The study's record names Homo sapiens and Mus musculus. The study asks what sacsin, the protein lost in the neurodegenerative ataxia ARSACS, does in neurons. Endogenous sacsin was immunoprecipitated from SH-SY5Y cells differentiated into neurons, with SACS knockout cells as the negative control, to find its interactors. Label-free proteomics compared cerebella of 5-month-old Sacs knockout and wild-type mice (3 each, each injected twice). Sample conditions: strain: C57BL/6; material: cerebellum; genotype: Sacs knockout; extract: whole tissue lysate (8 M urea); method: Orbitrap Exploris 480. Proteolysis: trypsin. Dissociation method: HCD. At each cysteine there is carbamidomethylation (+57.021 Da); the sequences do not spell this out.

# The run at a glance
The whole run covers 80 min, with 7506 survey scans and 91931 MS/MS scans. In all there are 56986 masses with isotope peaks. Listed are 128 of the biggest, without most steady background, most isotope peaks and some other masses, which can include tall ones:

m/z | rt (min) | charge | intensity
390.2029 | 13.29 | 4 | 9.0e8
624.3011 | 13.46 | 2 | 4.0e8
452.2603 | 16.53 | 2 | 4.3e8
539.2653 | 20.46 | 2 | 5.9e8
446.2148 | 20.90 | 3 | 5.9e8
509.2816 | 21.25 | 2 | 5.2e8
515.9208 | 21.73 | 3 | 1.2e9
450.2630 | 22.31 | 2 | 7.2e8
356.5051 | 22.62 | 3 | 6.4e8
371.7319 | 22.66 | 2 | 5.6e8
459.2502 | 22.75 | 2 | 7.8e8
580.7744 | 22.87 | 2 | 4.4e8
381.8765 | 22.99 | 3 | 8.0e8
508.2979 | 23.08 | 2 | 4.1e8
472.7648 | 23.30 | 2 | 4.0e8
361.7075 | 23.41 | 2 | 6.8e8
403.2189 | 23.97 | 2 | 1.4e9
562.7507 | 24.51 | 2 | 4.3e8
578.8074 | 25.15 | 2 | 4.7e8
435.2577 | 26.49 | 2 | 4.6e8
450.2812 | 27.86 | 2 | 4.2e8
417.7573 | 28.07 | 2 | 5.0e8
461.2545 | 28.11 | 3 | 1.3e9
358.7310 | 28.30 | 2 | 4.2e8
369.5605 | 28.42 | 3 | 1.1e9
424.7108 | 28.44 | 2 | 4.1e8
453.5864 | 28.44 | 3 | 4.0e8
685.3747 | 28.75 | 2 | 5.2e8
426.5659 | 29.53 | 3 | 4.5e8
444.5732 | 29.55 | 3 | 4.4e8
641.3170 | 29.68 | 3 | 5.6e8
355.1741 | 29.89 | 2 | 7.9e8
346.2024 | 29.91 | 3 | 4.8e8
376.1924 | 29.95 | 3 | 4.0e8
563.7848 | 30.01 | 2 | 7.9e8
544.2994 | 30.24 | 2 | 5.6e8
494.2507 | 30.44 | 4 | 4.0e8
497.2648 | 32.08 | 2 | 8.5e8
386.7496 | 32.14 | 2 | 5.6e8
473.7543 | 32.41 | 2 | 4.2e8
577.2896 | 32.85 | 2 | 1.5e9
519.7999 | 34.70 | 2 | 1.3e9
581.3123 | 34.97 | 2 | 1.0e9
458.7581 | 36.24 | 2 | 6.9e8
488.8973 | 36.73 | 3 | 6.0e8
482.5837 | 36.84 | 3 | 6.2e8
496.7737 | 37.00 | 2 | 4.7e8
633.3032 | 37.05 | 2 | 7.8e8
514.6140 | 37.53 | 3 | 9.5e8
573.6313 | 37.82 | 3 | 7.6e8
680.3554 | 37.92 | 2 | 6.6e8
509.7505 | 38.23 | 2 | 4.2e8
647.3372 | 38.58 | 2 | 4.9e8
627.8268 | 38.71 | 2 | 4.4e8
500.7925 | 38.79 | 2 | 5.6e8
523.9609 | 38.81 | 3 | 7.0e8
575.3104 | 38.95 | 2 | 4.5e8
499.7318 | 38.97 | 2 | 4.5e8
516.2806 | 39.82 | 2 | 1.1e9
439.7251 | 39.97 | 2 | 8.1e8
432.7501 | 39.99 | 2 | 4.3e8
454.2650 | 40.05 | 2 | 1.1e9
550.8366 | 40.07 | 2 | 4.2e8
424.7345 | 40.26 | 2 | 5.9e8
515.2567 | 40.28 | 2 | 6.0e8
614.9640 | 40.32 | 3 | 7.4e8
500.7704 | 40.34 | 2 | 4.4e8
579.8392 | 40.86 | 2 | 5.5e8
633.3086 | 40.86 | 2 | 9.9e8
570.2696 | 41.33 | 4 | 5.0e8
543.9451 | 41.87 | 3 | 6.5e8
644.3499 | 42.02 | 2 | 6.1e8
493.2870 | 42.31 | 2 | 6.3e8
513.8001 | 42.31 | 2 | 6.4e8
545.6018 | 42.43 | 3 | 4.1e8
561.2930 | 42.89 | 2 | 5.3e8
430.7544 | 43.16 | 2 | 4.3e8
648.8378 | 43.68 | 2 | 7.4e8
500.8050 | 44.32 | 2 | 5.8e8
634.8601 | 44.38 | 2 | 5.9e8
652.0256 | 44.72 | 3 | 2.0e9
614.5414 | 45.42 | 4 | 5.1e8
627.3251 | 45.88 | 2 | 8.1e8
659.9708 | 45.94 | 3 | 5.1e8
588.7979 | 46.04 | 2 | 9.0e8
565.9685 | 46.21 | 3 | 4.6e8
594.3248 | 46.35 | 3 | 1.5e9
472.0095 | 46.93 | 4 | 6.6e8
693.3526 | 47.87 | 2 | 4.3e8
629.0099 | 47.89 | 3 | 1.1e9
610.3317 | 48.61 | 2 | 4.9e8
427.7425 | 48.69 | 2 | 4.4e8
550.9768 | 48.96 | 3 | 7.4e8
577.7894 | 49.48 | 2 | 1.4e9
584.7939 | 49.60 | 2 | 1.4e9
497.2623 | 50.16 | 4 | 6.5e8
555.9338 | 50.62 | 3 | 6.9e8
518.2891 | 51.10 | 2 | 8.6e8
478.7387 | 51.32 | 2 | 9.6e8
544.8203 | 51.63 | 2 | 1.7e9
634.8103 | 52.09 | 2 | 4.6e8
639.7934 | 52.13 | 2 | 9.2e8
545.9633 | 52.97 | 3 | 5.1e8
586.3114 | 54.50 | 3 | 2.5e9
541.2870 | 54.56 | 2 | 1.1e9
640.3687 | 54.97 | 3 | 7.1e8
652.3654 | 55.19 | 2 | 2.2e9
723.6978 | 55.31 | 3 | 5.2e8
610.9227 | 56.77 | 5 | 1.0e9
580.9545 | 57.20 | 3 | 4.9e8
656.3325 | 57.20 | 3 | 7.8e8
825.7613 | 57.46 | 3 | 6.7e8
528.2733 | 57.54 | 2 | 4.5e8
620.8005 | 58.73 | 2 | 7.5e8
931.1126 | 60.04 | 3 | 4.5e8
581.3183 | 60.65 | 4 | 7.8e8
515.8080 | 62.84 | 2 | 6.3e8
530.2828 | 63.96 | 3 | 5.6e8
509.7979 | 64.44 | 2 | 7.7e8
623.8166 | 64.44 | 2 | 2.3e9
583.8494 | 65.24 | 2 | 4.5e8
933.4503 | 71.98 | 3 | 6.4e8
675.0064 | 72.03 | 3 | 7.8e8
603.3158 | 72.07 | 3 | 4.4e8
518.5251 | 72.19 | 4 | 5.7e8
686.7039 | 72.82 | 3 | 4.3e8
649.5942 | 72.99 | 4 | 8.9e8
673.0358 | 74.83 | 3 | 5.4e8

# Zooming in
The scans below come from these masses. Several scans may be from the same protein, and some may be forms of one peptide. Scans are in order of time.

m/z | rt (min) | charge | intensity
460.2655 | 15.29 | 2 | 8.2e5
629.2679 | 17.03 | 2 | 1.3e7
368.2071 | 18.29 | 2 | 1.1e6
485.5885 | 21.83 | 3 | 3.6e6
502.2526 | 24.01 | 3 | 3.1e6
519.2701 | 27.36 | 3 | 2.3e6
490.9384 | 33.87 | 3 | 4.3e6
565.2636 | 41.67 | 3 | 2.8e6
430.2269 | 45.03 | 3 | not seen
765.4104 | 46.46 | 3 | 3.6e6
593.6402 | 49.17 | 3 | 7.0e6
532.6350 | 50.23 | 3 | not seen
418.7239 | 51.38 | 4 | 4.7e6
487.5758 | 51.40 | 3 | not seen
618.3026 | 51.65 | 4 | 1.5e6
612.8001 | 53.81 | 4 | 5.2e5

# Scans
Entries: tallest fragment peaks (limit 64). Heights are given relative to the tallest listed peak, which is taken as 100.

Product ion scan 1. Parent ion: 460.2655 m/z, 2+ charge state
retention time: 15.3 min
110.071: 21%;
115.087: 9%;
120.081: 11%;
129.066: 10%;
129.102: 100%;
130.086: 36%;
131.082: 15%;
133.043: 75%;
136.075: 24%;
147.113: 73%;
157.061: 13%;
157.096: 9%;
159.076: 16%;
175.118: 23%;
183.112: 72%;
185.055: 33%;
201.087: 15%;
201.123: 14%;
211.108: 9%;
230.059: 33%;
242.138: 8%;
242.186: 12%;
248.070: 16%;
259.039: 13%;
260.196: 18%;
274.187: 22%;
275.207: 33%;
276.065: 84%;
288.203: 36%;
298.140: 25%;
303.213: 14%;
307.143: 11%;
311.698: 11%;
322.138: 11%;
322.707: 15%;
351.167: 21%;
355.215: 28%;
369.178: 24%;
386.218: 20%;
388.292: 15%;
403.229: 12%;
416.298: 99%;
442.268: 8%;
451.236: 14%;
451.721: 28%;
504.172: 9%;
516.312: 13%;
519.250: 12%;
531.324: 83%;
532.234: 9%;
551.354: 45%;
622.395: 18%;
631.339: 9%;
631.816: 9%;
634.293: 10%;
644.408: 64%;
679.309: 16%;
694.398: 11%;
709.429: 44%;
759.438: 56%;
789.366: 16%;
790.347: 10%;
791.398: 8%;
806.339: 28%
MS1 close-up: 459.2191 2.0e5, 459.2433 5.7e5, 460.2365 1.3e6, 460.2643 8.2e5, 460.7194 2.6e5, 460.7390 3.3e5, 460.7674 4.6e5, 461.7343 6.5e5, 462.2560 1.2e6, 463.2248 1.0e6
Fragment matches: y1 +K at 147.11, y2 +K at 275.21, y3 +I at 388.29, y4 +Y at 551.35, y5 +A at 622.40, y5(2+) at 311.70, y6 +S at 709.43, y6(2+) at 355.22, b2 +[-18.0106]-EV at 211.11, b3 +S at 298.14, b4 +A at 369.18, b5 +Y at 532.23, y1-H2O at 129.10, y1-NH3 at 130.09, b4-H2O at 351.17, a2 at 183.11, internal-SAY at 322.14, immonium Y at 136.08
Plausible peptides:
  [-18.0106]-EVSAYIKK, probability 0.70
From: Elongation factor 1-alpha 2 (Eef1a2, P62631), if the peptide is right

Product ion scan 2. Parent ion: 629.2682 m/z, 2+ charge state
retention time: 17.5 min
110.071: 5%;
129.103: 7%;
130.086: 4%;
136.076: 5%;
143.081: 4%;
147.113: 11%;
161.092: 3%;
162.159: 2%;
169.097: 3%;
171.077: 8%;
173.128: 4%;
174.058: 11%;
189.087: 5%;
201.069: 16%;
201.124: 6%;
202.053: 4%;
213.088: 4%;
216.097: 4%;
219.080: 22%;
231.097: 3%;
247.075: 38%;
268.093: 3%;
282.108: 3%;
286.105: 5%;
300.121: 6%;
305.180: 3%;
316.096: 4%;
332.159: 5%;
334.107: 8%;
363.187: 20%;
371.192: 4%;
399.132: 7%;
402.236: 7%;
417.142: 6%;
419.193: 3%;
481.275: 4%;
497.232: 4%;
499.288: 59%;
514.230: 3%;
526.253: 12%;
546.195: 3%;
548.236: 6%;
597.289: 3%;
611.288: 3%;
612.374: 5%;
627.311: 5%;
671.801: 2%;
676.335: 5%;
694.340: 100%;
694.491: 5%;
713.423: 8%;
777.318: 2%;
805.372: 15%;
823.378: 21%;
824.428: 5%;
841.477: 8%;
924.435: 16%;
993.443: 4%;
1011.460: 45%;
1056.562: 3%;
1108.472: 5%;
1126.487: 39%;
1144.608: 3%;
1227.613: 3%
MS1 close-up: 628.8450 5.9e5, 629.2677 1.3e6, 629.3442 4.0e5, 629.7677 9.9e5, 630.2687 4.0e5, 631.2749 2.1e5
Fragment matches: y1 +K at 147.11, y3 +SE at 363.19, y4 +Y at 526.25, y5 +A at 597.29, y6 +P at 694.34, y7 +E at 823.38, y8 +T at 924.44, y9 +S at 1011.46, y10 +D at 1126.49, b2 +MD at 247.08, b3 +S at 334.11, y1-H2O at 129.10, y1-NH3 at 130.09, y6-H2O at 676.34, y7-H2O at 805.37, y9-H2O at 993.44, y9-H2O(2+) at 497.23, y10-H2O at 1108.47, b3-H2O at 316.10, b4-H2O at 417.14, a2 at 219.08, internal-ST-CO at 161.09, internal-PA at 169.10, internal-ST-H2O at 171.08, internal-ST at 189.09, internal-TE-H2O at 213.09, internal-TE at 231.10, internal-PAY at 332.16, internal-PAYS at 419.19, internal-PAYSE at 548.24, immonium Y at 136.08
Plausible peptides:
  MDSTEPAYSEK, probability 0.99
From: Elongation factor 1-alpha 2 (Eef1a2, P62631)

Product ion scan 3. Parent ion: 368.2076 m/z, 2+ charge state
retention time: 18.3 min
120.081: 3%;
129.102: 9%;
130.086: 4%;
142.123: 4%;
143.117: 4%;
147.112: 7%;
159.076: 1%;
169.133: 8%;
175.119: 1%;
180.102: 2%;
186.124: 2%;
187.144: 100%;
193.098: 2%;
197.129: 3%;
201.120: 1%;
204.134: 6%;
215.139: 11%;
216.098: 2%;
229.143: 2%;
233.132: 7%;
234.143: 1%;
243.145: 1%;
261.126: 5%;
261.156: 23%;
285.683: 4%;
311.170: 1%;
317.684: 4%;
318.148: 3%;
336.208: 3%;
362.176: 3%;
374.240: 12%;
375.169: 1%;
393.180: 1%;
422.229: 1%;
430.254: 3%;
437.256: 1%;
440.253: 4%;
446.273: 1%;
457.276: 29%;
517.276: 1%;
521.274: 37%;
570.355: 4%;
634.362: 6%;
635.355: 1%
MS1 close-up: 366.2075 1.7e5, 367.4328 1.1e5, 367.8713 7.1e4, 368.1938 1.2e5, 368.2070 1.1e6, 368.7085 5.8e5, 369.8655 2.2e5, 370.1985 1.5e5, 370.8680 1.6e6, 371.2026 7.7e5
Fragment matches: y1 +K at 147.11, y2 +G at 204.13, y3 +G at 261.16, y4 +I at 374.24, y5 +M[+15.9949] at 521.27, y6 +I at 634.36, y6(2+) at 317.68, b2 +TI at 215.14, b3 +M[+15.9949] at 362.18, y1-H2O at 129.10, y1-NH3 at 130.09, y2-H2O at 186.12, y3-H2O at 243.15, y5-CH4SO at 457.28, y6-CH4SO(2+) at 285.68, b2-H2O at 197.13, a2 at 187.14, p-CH4SO(2+) at 336.21, internal-IM[+15.9949]-CO at 233.13, internal-IM[+15.9949] at 261.13, internal-M[+15.9949]IG at 318.15, internal-M[+15.9949]IGG at 375.17
Plausible peptides:
  TIM[+15.9949]IGGK, probability 0.99
From: Glycogen phosphorylase, muscle form (Pygm, Q9WUB3)

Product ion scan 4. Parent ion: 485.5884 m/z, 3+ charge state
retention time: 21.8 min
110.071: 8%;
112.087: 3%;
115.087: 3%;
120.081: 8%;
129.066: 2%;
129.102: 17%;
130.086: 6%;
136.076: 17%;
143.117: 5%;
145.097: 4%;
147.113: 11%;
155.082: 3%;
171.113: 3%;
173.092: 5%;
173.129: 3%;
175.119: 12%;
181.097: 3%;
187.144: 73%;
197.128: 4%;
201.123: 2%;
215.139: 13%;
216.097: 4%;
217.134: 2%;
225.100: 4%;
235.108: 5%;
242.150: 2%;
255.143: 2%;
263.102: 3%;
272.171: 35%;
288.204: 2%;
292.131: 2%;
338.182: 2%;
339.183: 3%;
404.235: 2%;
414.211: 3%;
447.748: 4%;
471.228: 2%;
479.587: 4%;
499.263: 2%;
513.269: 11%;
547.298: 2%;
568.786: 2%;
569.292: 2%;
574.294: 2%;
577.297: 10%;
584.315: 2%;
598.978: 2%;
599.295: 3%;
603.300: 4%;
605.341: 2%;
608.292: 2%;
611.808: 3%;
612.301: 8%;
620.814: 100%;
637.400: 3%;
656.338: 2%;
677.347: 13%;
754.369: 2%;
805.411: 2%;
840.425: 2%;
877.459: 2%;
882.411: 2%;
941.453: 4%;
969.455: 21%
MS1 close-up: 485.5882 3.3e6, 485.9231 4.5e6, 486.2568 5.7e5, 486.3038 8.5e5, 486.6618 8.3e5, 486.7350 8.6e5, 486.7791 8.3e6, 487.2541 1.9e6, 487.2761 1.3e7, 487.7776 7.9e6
Fragment matches: y1 +R at 175.12, y2 +P at 272.17, y6(2+) at 404.24, y7(2+) +S at 447.75, y8(2+) +M at 513.27, y9(2+) +Q at 577.30, y10(2+) +S at 620.81, y10(3+) at 414.21, b2 +TL at 215.14, b8 at 941.45, y2-NH3 at 255.14, y7-NH3 at 877.46, y9-NH3(2+) at 568.79, y10-H2O(2+) at 611.81, y10-NH3(2+) at 612.30, b2-H2O at 197.13, a2 at 187.14, p-H2O(3+) at 479.59, internal-LS-CO at 173.13, internal-LS at 201.12, internal-SQ at 216.10, internal-SH at 225.10, immonium H at 110.07, immonium R-NH3 at 112.09, y9-NH3(2+) M+1 at 569.29
Plausible peptides:
  TLSQMSHRLEPR, probability 0.99
From: Rap guanine nucleotide exchange factor 4 (Rapgef4, Q9EQZ6)

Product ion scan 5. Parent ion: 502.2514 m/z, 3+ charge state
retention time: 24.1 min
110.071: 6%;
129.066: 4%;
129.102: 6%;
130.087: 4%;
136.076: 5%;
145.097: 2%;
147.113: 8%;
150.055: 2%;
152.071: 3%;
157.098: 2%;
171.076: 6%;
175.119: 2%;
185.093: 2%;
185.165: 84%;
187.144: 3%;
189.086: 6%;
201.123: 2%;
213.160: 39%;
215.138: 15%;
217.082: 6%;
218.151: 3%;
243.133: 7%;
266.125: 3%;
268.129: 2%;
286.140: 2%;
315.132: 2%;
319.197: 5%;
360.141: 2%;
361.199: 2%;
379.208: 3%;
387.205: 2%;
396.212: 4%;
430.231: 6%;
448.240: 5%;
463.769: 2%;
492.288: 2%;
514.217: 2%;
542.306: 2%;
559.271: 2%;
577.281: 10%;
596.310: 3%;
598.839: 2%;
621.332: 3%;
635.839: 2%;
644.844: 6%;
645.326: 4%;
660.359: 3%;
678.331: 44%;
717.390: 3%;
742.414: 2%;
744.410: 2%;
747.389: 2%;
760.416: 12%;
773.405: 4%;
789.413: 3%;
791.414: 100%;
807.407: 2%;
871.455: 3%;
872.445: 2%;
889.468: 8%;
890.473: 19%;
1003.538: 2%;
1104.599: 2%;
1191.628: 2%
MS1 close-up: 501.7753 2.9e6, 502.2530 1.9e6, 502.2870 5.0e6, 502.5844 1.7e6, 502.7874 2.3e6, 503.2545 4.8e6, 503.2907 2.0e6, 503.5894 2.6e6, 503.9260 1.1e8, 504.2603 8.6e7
Fragment matches: y1 +K at 147.11, y5 at 660.36, y6 +E at 789.41, y7 +T at 890.47, y8 +L at 1003.54, y9 +T at 1104.60, y10 +S at 1191.63, y10(2+) at 596.31, y11(2+) +P at 644.84, y11(3+) at 430.23, b2 +TD at 217.08, y1-H2O at 129.10, y1-NH3 at 130.09, y7-H2O at 872.45, y11-H2O(2+) at 635.84, a2 at 189.09, a3 at 286.14
Plausible peptides:
  TDPSTLTEEEVRK, probability 0.90
From: Monofunctional C1-tetrahydrofolate synthase, mitochondrial (Mthfd1l, Q3V3R1)

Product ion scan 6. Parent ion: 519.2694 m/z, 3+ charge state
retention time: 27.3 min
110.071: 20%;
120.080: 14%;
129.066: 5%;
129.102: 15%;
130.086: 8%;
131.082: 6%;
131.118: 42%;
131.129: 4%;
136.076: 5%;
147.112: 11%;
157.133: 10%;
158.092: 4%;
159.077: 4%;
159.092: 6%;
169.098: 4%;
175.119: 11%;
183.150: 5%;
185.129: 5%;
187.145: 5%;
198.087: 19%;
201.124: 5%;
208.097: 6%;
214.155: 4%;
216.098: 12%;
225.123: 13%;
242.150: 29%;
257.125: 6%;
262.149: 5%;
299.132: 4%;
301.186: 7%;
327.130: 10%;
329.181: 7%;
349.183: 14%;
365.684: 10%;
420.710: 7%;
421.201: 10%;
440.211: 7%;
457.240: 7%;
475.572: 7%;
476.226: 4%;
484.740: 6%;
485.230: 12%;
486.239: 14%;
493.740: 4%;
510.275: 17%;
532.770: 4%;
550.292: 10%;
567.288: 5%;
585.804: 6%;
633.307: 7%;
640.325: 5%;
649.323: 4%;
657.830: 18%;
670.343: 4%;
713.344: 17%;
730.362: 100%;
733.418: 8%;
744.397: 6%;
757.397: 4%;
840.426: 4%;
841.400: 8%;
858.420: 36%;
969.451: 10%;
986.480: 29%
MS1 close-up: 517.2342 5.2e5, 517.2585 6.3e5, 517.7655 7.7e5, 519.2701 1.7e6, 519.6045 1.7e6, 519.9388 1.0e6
Fragment matches: y1 +R at 175.12, y2 +S at 262.15, y3 +S at 349.18, y4 +H at 486.24, y5 +F at 633.31, y6 +P at 730.36, y6(2+) at 365.68, y7 +Q at 858.42, y8 +Q at 986.48, y8(2+) at 493.74, y10(2+) +AL at 585.80, y12(2+) +GS at 657.83, b2 +LQ at 242.15, b5 +GSA at 457.24, y1-NH3 at 158.09, y7-NH3 at 841.40, y7-H2O(2+) at 420.71, y7-NH3(2+) at 421.20, y8-NH3 at 969.45, y8-H2O(2+) at 484.74, y8-NH3(2+) at 485.23, y12-NH3(2+) at 649.32, b2-NH3 at 225.12, b5-NH3 at 440.21, a2 at 214.16, internal-SA-CO at 131.08, internal-AL-CO at 157.13, internal-SA at 159.08, internal-AL at 185.13, internal-GSA-H2O at 198.09, internal-GSA at 216.10, internal-QQ at 257.13, internal-GSAL at 329.18, immonium H at 110.07, immonium F at 120.08
Plausible peptides:
  LQGSALQQPFHSSR, probability 0.99
From: Coiled-coil domain-containing protein 22 (Ccdc22, Q9JIG7)

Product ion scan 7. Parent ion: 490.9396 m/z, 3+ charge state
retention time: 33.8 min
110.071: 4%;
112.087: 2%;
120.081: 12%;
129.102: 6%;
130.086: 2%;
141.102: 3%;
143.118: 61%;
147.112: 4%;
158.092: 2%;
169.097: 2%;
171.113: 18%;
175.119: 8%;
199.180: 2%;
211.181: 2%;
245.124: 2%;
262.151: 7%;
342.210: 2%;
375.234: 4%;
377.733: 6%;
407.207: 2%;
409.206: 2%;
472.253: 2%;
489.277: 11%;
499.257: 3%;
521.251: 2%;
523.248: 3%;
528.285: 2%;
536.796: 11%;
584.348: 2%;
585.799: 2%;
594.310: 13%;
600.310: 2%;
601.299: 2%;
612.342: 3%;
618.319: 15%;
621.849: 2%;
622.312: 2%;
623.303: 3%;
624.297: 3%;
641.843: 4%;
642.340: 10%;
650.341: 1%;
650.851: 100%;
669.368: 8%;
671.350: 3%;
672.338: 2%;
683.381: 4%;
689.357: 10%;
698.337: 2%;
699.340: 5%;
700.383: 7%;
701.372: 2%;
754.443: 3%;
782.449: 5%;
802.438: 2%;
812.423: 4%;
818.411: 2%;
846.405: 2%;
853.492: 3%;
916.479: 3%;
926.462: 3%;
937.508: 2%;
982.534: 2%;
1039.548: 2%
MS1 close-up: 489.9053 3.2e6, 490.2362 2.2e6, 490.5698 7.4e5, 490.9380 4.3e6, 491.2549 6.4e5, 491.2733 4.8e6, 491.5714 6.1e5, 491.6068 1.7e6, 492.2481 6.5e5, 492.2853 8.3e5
Fragment matches: y1 +R at 175.12, y2 +S at 262.15, y3 +I at 375.23, y4 +N at 489.28, y5 +E at 618.32, y6 +A at 689.36, y7 +L at 802.44, y8 +N at 916.48, y9(2+) +R at 536.80, y10(2+) +D at 594.31, y11(2+) +L at 650.85, y12(2+) +V at 700.38, b2 +AV at 171.11, b6 at 669.37, b7 +L at 782.45, b8 +A at 853.49, b9 +E at 982.53, y1-NH3 at 158.09, y2-NH3 at 245.12, y4-NH3 at 472.25, y5-H2O at 600.31, y5-NH3 at 601.30, y6-H2O at 671.35, y9-NH3(2+) at 528.29, y10-NH3(2+) at 585.80, y11-H2O(2+) at 641.84, y11-NH3(2+) at 642.34, a2 at 143.12, immonium R-NH3 at 112.09
Plausible peptides:
  AVLDRNLAENISR, probability 0.99
From: Glycogen phosphorylase, muscle form (Pygm, Q9WUB3) (or a close relative)

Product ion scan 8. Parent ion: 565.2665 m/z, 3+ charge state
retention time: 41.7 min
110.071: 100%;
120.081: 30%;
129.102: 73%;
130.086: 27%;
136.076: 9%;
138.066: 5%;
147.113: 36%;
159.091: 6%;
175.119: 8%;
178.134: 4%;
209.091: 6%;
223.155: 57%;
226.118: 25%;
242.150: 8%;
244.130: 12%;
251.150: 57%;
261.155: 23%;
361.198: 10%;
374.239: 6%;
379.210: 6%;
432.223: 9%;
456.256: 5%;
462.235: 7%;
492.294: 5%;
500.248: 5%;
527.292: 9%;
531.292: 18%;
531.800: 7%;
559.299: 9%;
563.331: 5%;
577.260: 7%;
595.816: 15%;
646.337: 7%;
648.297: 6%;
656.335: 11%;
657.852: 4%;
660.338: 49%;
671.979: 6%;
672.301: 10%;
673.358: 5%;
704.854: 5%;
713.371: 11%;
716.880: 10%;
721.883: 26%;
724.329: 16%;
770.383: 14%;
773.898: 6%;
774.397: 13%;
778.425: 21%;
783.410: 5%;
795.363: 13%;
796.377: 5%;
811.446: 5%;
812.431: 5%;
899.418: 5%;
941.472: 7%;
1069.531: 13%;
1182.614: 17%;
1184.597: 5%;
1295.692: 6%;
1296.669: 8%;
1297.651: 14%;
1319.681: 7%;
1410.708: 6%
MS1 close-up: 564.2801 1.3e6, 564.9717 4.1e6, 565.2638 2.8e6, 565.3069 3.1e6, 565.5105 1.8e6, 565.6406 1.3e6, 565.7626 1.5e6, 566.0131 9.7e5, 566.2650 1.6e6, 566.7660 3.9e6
Fragment matches: y1 +K at 147.11, y3 +WE at 462.24, y4 +D at 577.26, y5 +F at 724.33, y6 +A at 795.36, b4 at 456.26, b5 +A at 527.29, b6 +E at 656.34, b7 +N at 770.38, b8 +E at 899.42, y1-H2O at 129.10, y1-NH3 at 130.09, immonium F at 120.08, immonium W at 159.09
Plausible peptides:
  ERGIAENEAFDWEK, probability 0.99
From: Tau-tubulin kinase 1 (Ttbk1, Q6PCN3)

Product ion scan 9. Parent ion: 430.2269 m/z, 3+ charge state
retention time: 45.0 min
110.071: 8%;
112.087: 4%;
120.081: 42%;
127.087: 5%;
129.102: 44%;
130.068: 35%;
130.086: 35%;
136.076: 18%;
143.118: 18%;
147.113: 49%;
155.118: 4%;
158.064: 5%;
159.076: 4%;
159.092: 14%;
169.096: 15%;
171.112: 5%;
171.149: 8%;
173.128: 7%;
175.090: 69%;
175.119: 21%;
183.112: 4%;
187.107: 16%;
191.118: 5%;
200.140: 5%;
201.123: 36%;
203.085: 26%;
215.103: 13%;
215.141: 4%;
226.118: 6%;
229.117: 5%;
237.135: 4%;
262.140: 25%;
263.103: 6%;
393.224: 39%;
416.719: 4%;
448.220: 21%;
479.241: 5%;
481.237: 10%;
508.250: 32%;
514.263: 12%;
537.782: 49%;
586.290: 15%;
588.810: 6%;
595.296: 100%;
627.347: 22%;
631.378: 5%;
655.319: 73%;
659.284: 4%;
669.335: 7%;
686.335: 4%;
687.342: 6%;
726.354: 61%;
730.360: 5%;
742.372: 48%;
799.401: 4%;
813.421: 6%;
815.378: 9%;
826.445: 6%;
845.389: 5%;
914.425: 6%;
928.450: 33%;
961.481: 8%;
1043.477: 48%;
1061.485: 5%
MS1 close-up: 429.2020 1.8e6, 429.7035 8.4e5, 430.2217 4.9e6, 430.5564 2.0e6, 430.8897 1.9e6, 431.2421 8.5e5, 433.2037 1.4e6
Fragment matches: y1 +K at 147.11, y2 +D at 262.14, y3 +W at 448.22, y6(2+) +RLD at 416.72, y7 +E at 961.48, y7(2+) at 481.24, y8(2+) +L at 537.78, y9(2+) +D at 595.30, b2 +VD at 215.10, b8(2+) at 514.26, y1-H2O at 129.10, y1-NH3 at 130.09, y9-H2O(2+) at 586.29, a2 at 187.11, immonium R-NH3 at 112.09, immonium W at 159.09
Plausible peptides:
  VDLERLDWDK, probability 0.90
From: Glycogen phosphorylase, muscle form (Pygm, Q9WUB3)

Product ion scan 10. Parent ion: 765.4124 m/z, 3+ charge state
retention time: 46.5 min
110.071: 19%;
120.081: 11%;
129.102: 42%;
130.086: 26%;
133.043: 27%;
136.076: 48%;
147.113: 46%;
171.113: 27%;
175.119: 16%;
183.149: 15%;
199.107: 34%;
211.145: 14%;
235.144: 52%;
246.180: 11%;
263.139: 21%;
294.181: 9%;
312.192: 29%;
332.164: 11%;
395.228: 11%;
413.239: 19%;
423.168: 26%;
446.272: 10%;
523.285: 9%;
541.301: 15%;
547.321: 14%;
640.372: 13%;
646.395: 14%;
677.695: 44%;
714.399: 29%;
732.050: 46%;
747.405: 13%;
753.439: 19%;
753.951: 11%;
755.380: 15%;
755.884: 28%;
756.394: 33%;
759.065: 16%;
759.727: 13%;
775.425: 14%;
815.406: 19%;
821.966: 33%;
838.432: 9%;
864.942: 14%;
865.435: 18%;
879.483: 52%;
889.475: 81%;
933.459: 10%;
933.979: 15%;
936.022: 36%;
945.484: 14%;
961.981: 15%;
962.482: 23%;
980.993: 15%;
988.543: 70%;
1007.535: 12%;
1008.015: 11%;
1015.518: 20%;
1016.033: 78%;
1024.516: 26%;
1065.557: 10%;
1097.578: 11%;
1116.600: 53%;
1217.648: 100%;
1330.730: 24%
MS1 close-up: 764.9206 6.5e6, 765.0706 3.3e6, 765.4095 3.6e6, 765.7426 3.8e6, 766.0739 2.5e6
Fragment matches: y1 +K at 147.11, y2 +V at 246.18, y14(2+) at 753.44, y15(2+) +H at 821.97, y16(2+) +D at 879.48, y17(2+) +I at 936.02, y18(2+) +C at 1016.03, y18(3+) at 677.70, y19(2+) +Y at 1097.58, y19(3+) at 732.05, b2 +VY at 263.14, b3 +C at 423.17, b16(2+) at 945.48, b17(2+) +A at 980.99, b18(2+) +S at 1024.52, y1-H2O at 129.10, y1-NH3 at 130.09, y18-NH3(2+) at 1007.54, b18-H2O(2+) at 1015.52, b19-NH3(2+) at 1065.56, a2 at 235.14, p-H2O(3+) at 759.07, immonium H at 110.07, immonium C(cam) at 133.04, immonium Y at 136.08
Plausible peptides:
  VYCIDHTYTTIRVPVAASVK at M+1, probability 0.90
From: Rap guanine nucleotide exchange factor 4 (Rapgef4, Q9EQZ6)

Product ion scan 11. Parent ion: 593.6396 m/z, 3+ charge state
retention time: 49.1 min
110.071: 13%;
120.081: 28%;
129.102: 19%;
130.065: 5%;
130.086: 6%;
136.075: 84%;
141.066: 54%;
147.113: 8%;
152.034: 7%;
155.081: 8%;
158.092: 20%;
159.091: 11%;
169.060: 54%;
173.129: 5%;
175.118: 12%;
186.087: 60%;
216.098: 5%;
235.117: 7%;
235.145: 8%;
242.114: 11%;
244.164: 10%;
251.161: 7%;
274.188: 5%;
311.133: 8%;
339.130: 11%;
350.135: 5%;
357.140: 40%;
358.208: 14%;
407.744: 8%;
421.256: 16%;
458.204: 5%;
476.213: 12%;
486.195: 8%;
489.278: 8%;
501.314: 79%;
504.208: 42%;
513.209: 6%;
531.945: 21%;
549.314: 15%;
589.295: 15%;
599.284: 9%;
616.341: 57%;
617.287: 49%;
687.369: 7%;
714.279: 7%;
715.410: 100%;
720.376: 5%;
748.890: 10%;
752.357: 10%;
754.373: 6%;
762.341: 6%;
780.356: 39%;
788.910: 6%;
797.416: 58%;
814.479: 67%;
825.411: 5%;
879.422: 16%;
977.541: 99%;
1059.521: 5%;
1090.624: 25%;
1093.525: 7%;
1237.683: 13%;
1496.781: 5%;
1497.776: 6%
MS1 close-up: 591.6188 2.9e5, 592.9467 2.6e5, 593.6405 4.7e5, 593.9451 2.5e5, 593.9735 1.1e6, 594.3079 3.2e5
Fragment matches: y1 +K at 147.11, y2 +P at 244.16, y4 +TR at 501.31, y4(2+) at 251.16, y5 +D at 616.34, y6 +V at 715.41, y6(2+) at 358.21, y7 +V at 814.48, y7(2+) at 407.74, y8 +Y at 977.54, y8(2+) at 489.28, y9 +I at 1090.62, y10 +F at 1237.68, y12(2+) +SD at 720.38, y13 +G at 1496.78, y13(2+) at 748.89, y14(2+) +P at 797.42, y14(3+) at 531.95, b2 +AN at 186.09, y1-H2O at 129.10, y1-NH3 at 130.09, y14-NH3(2+) at 788.91, b2-NH3 at 169.06, a2 at 158.09, internal-PG at 155.08, internal-PGS at 242.11, internal-SDF at 350.14, internal-PGSD at 357.14, internal-PGSDF at 504.21, immonium F at 120.08, immonium Y at 136.08, y13 M+1 at 1497.78
Plausible peptides:
  ANPGSDFIYVVDTRPK, probability 0.99
From: Phosphatidylinositol-3-phosphate phosphatase MTMR7 (Mtmr7, Q9Z2C9)

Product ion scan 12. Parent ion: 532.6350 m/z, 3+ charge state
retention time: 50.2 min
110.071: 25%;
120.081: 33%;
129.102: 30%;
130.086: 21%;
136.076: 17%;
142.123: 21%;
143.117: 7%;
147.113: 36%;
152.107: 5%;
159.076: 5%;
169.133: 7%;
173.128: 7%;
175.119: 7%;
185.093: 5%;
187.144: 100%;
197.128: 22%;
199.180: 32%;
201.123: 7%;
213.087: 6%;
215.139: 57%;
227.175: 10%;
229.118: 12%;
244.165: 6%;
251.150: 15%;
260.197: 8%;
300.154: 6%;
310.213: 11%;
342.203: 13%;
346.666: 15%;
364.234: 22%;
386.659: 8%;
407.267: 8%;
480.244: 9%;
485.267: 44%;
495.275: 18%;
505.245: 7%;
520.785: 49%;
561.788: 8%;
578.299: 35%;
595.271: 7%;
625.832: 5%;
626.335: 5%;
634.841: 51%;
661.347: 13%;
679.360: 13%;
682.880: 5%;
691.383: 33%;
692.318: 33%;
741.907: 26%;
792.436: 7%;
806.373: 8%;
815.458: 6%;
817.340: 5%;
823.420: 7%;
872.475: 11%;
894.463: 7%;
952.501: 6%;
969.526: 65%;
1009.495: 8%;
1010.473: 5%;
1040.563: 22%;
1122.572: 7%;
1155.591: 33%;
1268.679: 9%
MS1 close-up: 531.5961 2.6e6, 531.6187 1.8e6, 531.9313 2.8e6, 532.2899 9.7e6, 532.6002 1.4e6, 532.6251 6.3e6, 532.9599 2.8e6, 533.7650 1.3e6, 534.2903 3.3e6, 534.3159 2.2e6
Fragment matches: y1 +K at 147.11, y2 +I at 260.20, y3 +F at 407.27, y6 +HRD at 815.46, y7 +G at 872.48, y8 +P at 969.53, y8(2+) at 485.27, y9 +A at 1040.56, y9(2+) at 520.79, y10 +D at 1155.59, y10(2+) at 578.30, y11 +I at 1268.68, y11(2+) at 634.84, y12(2+) +I at 691.38, y13(2+) +T at 741.91, b2 +IT at 215.14, y1-H2O at 129.10, y1-NH3 at 130.09, y8-NH3 at 952.50, y11-H2O(2+) at 625.83, b2-H2O at 197.13, b3-H2O at 310.21, a2 at 187.14, internal-II-CO at 199.18, internal-ID-CO at 201.12, internal-II at 227.18, internal-ID at 229.12, internal-IDA at 300.15, internal-IID at 342.20, immonium H at 110.07, immonium F at 120.08, y11-H2O(2+) M+1 at 626.34
Plausible peptides:
  ITIIDAPGHRDFIK, probability 0.99
From: Elongation factor 1-alpha 2 (Eef1a2, P62631)

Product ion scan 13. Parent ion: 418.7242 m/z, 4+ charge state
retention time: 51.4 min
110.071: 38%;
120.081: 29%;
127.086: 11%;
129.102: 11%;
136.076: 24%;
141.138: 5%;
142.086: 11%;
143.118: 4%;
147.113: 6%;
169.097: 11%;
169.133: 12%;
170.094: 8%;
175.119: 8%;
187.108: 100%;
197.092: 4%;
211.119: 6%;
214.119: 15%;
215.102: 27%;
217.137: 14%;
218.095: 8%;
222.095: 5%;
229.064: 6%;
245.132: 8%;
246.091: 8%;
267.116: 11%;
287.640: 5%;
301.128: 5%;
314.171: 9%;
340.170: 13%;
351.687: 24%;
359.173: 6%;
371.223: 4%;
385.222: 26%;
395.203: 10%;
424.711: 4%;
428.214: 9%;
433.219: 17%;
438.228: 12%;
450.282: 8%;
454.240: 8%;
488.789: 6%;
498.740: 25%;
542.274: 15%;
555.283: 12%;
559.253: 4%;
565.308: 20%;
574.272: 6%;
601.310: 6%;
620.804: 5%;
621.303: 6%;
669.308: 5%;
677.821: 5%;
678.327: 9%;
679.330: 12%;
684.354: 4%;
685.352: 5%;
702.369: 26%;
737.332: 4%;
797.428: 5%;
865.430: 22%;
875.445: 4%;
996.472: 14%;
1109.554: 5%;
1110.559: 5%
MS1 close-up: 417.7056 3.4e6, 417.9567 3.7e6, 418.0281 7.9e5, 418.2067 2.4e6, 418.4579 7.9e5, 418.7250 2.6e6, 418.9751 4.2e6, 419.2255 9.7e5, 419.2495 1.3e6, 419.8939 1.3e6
Fragment matches: none
Plausible peptides: none found

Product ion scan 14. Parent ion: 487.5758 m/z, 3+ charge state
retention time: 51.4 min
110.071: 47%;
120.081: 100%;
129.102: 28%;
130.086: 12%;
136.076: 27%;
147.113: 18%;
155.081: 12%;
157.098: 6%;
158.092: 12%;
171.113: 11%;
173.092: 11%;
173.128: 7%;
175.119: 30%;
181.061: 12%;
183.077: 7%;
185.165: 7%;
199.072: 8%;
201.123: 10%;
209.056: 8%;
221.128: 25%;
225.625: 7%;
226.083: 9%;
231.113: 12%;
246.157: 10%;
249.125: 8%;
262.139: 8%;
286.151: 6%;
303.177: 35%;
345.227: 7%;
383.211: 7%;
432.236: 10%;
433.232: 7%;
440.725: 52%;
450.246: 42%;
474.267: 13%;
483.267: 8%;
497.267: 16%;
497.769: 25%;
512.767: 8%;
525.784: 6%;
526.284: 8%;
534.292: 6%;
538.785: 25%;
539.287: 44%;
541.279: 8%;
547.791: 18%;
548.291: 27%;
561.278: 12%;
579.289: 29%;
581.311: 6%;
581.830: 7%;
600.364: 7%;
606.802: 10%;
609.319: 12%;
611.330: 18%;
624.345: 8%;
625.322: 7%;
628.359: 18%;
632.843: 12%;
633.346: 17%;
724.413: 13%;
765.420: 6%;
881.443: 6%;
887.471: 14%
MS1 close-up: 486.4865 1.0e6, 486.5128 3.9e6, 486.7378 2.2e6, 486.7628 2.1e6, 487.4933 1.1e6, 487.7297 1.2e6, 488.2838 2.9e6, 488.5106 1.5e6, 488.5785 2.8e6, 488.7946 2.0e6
Fragment matches: y1 +R at 175.12, y2 +A at 246.16, y3 +V at 345.23, y4 +E at 474.27, y5 +H at 611.33, y6 +L at 724.41, y7 +Y at 887.47, y8(2+) +H at 512.77, y9(2+) +G at 541.28, y10(2+) +M at 606.80, b2 +TF at 249.13, y1-NH3 at 158.09, b2-H2O at 231.11, a2 at 221.13, immonium H at 110.07, immonium F at 120.08, immonium Y at 136.08
Plausible peptides:
  TFMGHYLHEVAR, probability 0.99
From: Albumin (Alb, P07724)

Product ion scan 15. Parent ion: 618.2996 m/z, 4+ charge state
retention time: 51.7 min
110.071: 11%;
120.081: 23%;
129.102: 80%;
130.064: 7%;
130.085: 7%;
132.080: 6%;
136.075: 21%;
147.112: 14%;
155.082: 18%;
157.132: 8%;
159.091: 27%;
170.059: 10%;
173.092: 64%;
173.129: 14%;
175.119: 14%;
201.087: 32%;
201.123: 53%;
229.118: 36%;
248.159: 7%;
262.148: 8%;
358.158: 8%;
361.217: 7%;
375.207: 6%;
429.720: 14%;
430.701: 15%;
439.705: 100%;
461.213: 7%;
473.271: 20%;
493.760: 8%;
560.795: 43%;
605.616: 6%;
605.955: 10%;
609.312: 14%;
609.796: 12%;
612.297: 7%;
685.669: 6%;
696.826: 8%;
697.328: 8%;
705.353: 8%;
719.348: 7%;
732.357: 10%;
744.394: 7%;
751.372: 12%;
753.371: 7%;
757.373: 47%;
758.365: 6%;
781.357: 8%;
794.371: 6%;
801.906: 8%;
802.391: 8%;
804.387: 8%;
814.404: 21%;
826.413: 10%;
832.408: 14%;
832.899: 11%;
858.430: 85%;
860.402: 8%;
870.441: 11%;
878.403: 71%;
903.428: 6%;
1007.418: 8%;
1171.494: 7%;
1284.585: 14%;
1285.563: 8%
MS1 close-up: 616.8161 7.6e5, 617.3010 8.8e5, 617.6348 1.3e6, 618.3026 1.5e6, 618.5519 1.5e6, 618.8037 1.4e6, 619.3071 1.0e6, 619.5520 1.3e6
Fragment matches: y1 +R at 175.12, y2 +S at 262.15, y7 at 858.43, y7(2+) at 429.72, y8(2+) +K at 493.76, y15(2+) at 870.44, y18(3+) +GEE at 685.67, y19(3+) +T at 719.35, y21(3+) +GG at 757.37, b2 +AE at 201.09, b18-NH3(2+) at 903.43, a2 at 173.09, immonium H at 110.07, immonium F at 120.08
Plausible peptides:
  AEGGTGEEHDLFAGLKPLEQESR, probability 0.90
From: Zinc finger SWIM domain-containing protein 8 (Zswim8, Q3UHH1)

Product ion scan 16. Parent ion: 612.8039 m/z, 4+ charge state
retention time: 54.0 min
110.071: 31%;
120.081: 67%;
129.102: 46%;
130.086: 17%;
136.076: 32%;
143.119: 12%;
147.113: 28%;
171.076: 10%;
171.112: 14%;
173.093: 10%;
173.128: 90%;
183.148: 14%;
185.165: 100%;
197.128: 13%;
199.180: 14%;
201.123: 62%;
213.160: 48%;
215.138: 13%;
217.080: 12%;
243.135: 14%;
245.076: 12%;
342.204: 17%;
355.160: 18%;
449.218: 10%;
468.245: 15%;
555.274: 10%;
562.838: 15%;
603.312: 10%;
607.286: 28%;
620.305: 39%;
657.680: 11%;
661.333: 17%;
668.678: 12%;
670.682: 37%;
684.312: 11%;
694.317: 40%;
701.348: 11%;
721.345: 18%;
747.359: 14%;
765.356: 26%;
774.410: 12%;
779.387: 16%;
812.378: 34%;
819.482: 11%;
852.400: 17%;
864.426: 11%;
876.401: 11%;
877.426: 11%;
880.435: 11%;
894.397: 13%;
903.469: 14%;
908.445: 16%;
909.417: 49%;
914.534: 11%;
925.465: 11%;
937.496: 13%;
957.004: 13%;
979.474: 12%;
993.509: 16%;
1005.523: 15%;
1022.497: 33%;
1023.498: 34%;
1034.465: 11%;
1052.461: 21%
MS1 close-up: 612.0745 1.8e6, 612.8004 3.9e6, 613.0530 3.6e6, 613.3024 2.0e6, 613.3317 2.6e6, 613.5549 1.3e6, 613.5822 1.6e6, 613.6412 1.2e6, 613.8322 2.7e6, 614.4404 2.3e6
Fragment matches: y1 +K at 147.11, y4 +GNM at 449.22, y6 +GT at 607.29, y7 +S at 694.32, y8 +A at 765.36, y9 +E at 894.40, y11 +GT at 1052.46, b2 +VI at 213.16, y1-H2O at 129.10, y1-NH3 at 130.09, a2 at 185.17, internal-PAAD at 355.16, internal-PAADL at 468.25, internal-PAADLS at 555.27
Plausible peptides:
  VIPAADLSEQISTAGTEASGTGNMK, probability 0.90
From: Glycogen phosphorylase, muscle form (Pygm, Q9WUB3)

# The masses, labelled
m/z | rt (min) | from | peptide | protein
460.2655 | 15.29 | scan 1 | [-18.0106]-EVSAYIKK (uncertain) | Eef1a2, if the peptide is right
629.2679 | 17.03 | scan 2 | MDSTEPAYSEK | Eef1a2
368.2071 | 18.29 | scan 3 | TIM[+15.9949]IGGK | Pygm
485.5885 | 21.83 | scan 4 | TLSQMSHRLEPR | Rapgef4
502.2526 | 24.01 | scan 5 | TDPSTLTEEEVRK | Mthfd1l
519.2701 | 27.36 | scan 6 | LQGSALQQPFHSSR | Ccdc22
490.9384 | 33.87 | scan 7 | AVLDRNLAENISR | Pygm (or a close relative)
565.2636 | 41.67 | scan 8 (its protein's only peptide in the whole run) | ERGIAENEAFDWEK | Ttbk1 (rests on one peptide)
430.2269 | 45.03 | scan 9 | VDLERLDWDK | Pygm
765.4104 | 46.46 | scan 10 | VYCIDHTYTTIRVPVAASVK at M+1 | Rapgef4
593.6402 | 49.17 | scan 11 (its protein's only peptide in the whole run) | ANPGSDFIYVVDTRPK | Mtmr7 (rests on one peptide)
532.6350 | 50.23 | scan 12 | ITIIDAPGHRDFIK | Eef1a2
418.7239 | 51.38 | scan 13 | unknown | -
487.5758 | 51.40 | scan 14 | TFMGHYLHEVAR | Alb
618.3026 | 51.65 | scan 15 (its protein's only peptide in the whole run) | AEGGTGEEHDLFAGLKPLEQESR | Zswim8 (rests on one peptide)
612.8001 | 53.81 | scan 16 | VIPAADLSEQISTAGTEASGTGNMK | Pygm

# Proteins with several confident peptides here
- Scans 2 and 12: 2 peptides of Elongation factor 1-alpha 2 (Eef1a2, P62631). These scans cover residues 87-100 and 155-165 of its 463 residues. Scan 1 may belong here too.
- Scans 3, 7, 9 and 16: 4 peptides of Glycogen phosphorylase, muscle form (Pygm, Q9WUB3). These scans cover residues 266-278, 355-364, 603-609 and 657-681 of its 842 residues. 1 of the peptides could also come from a close relative.
- Scans 4 and 10: 2 peptides of Rap guanine nucleotide exchange factor 4 (Rapgef4, Q9EQZ6). These scans cover residues 674-693 and 998-1009 of its 1011 residues.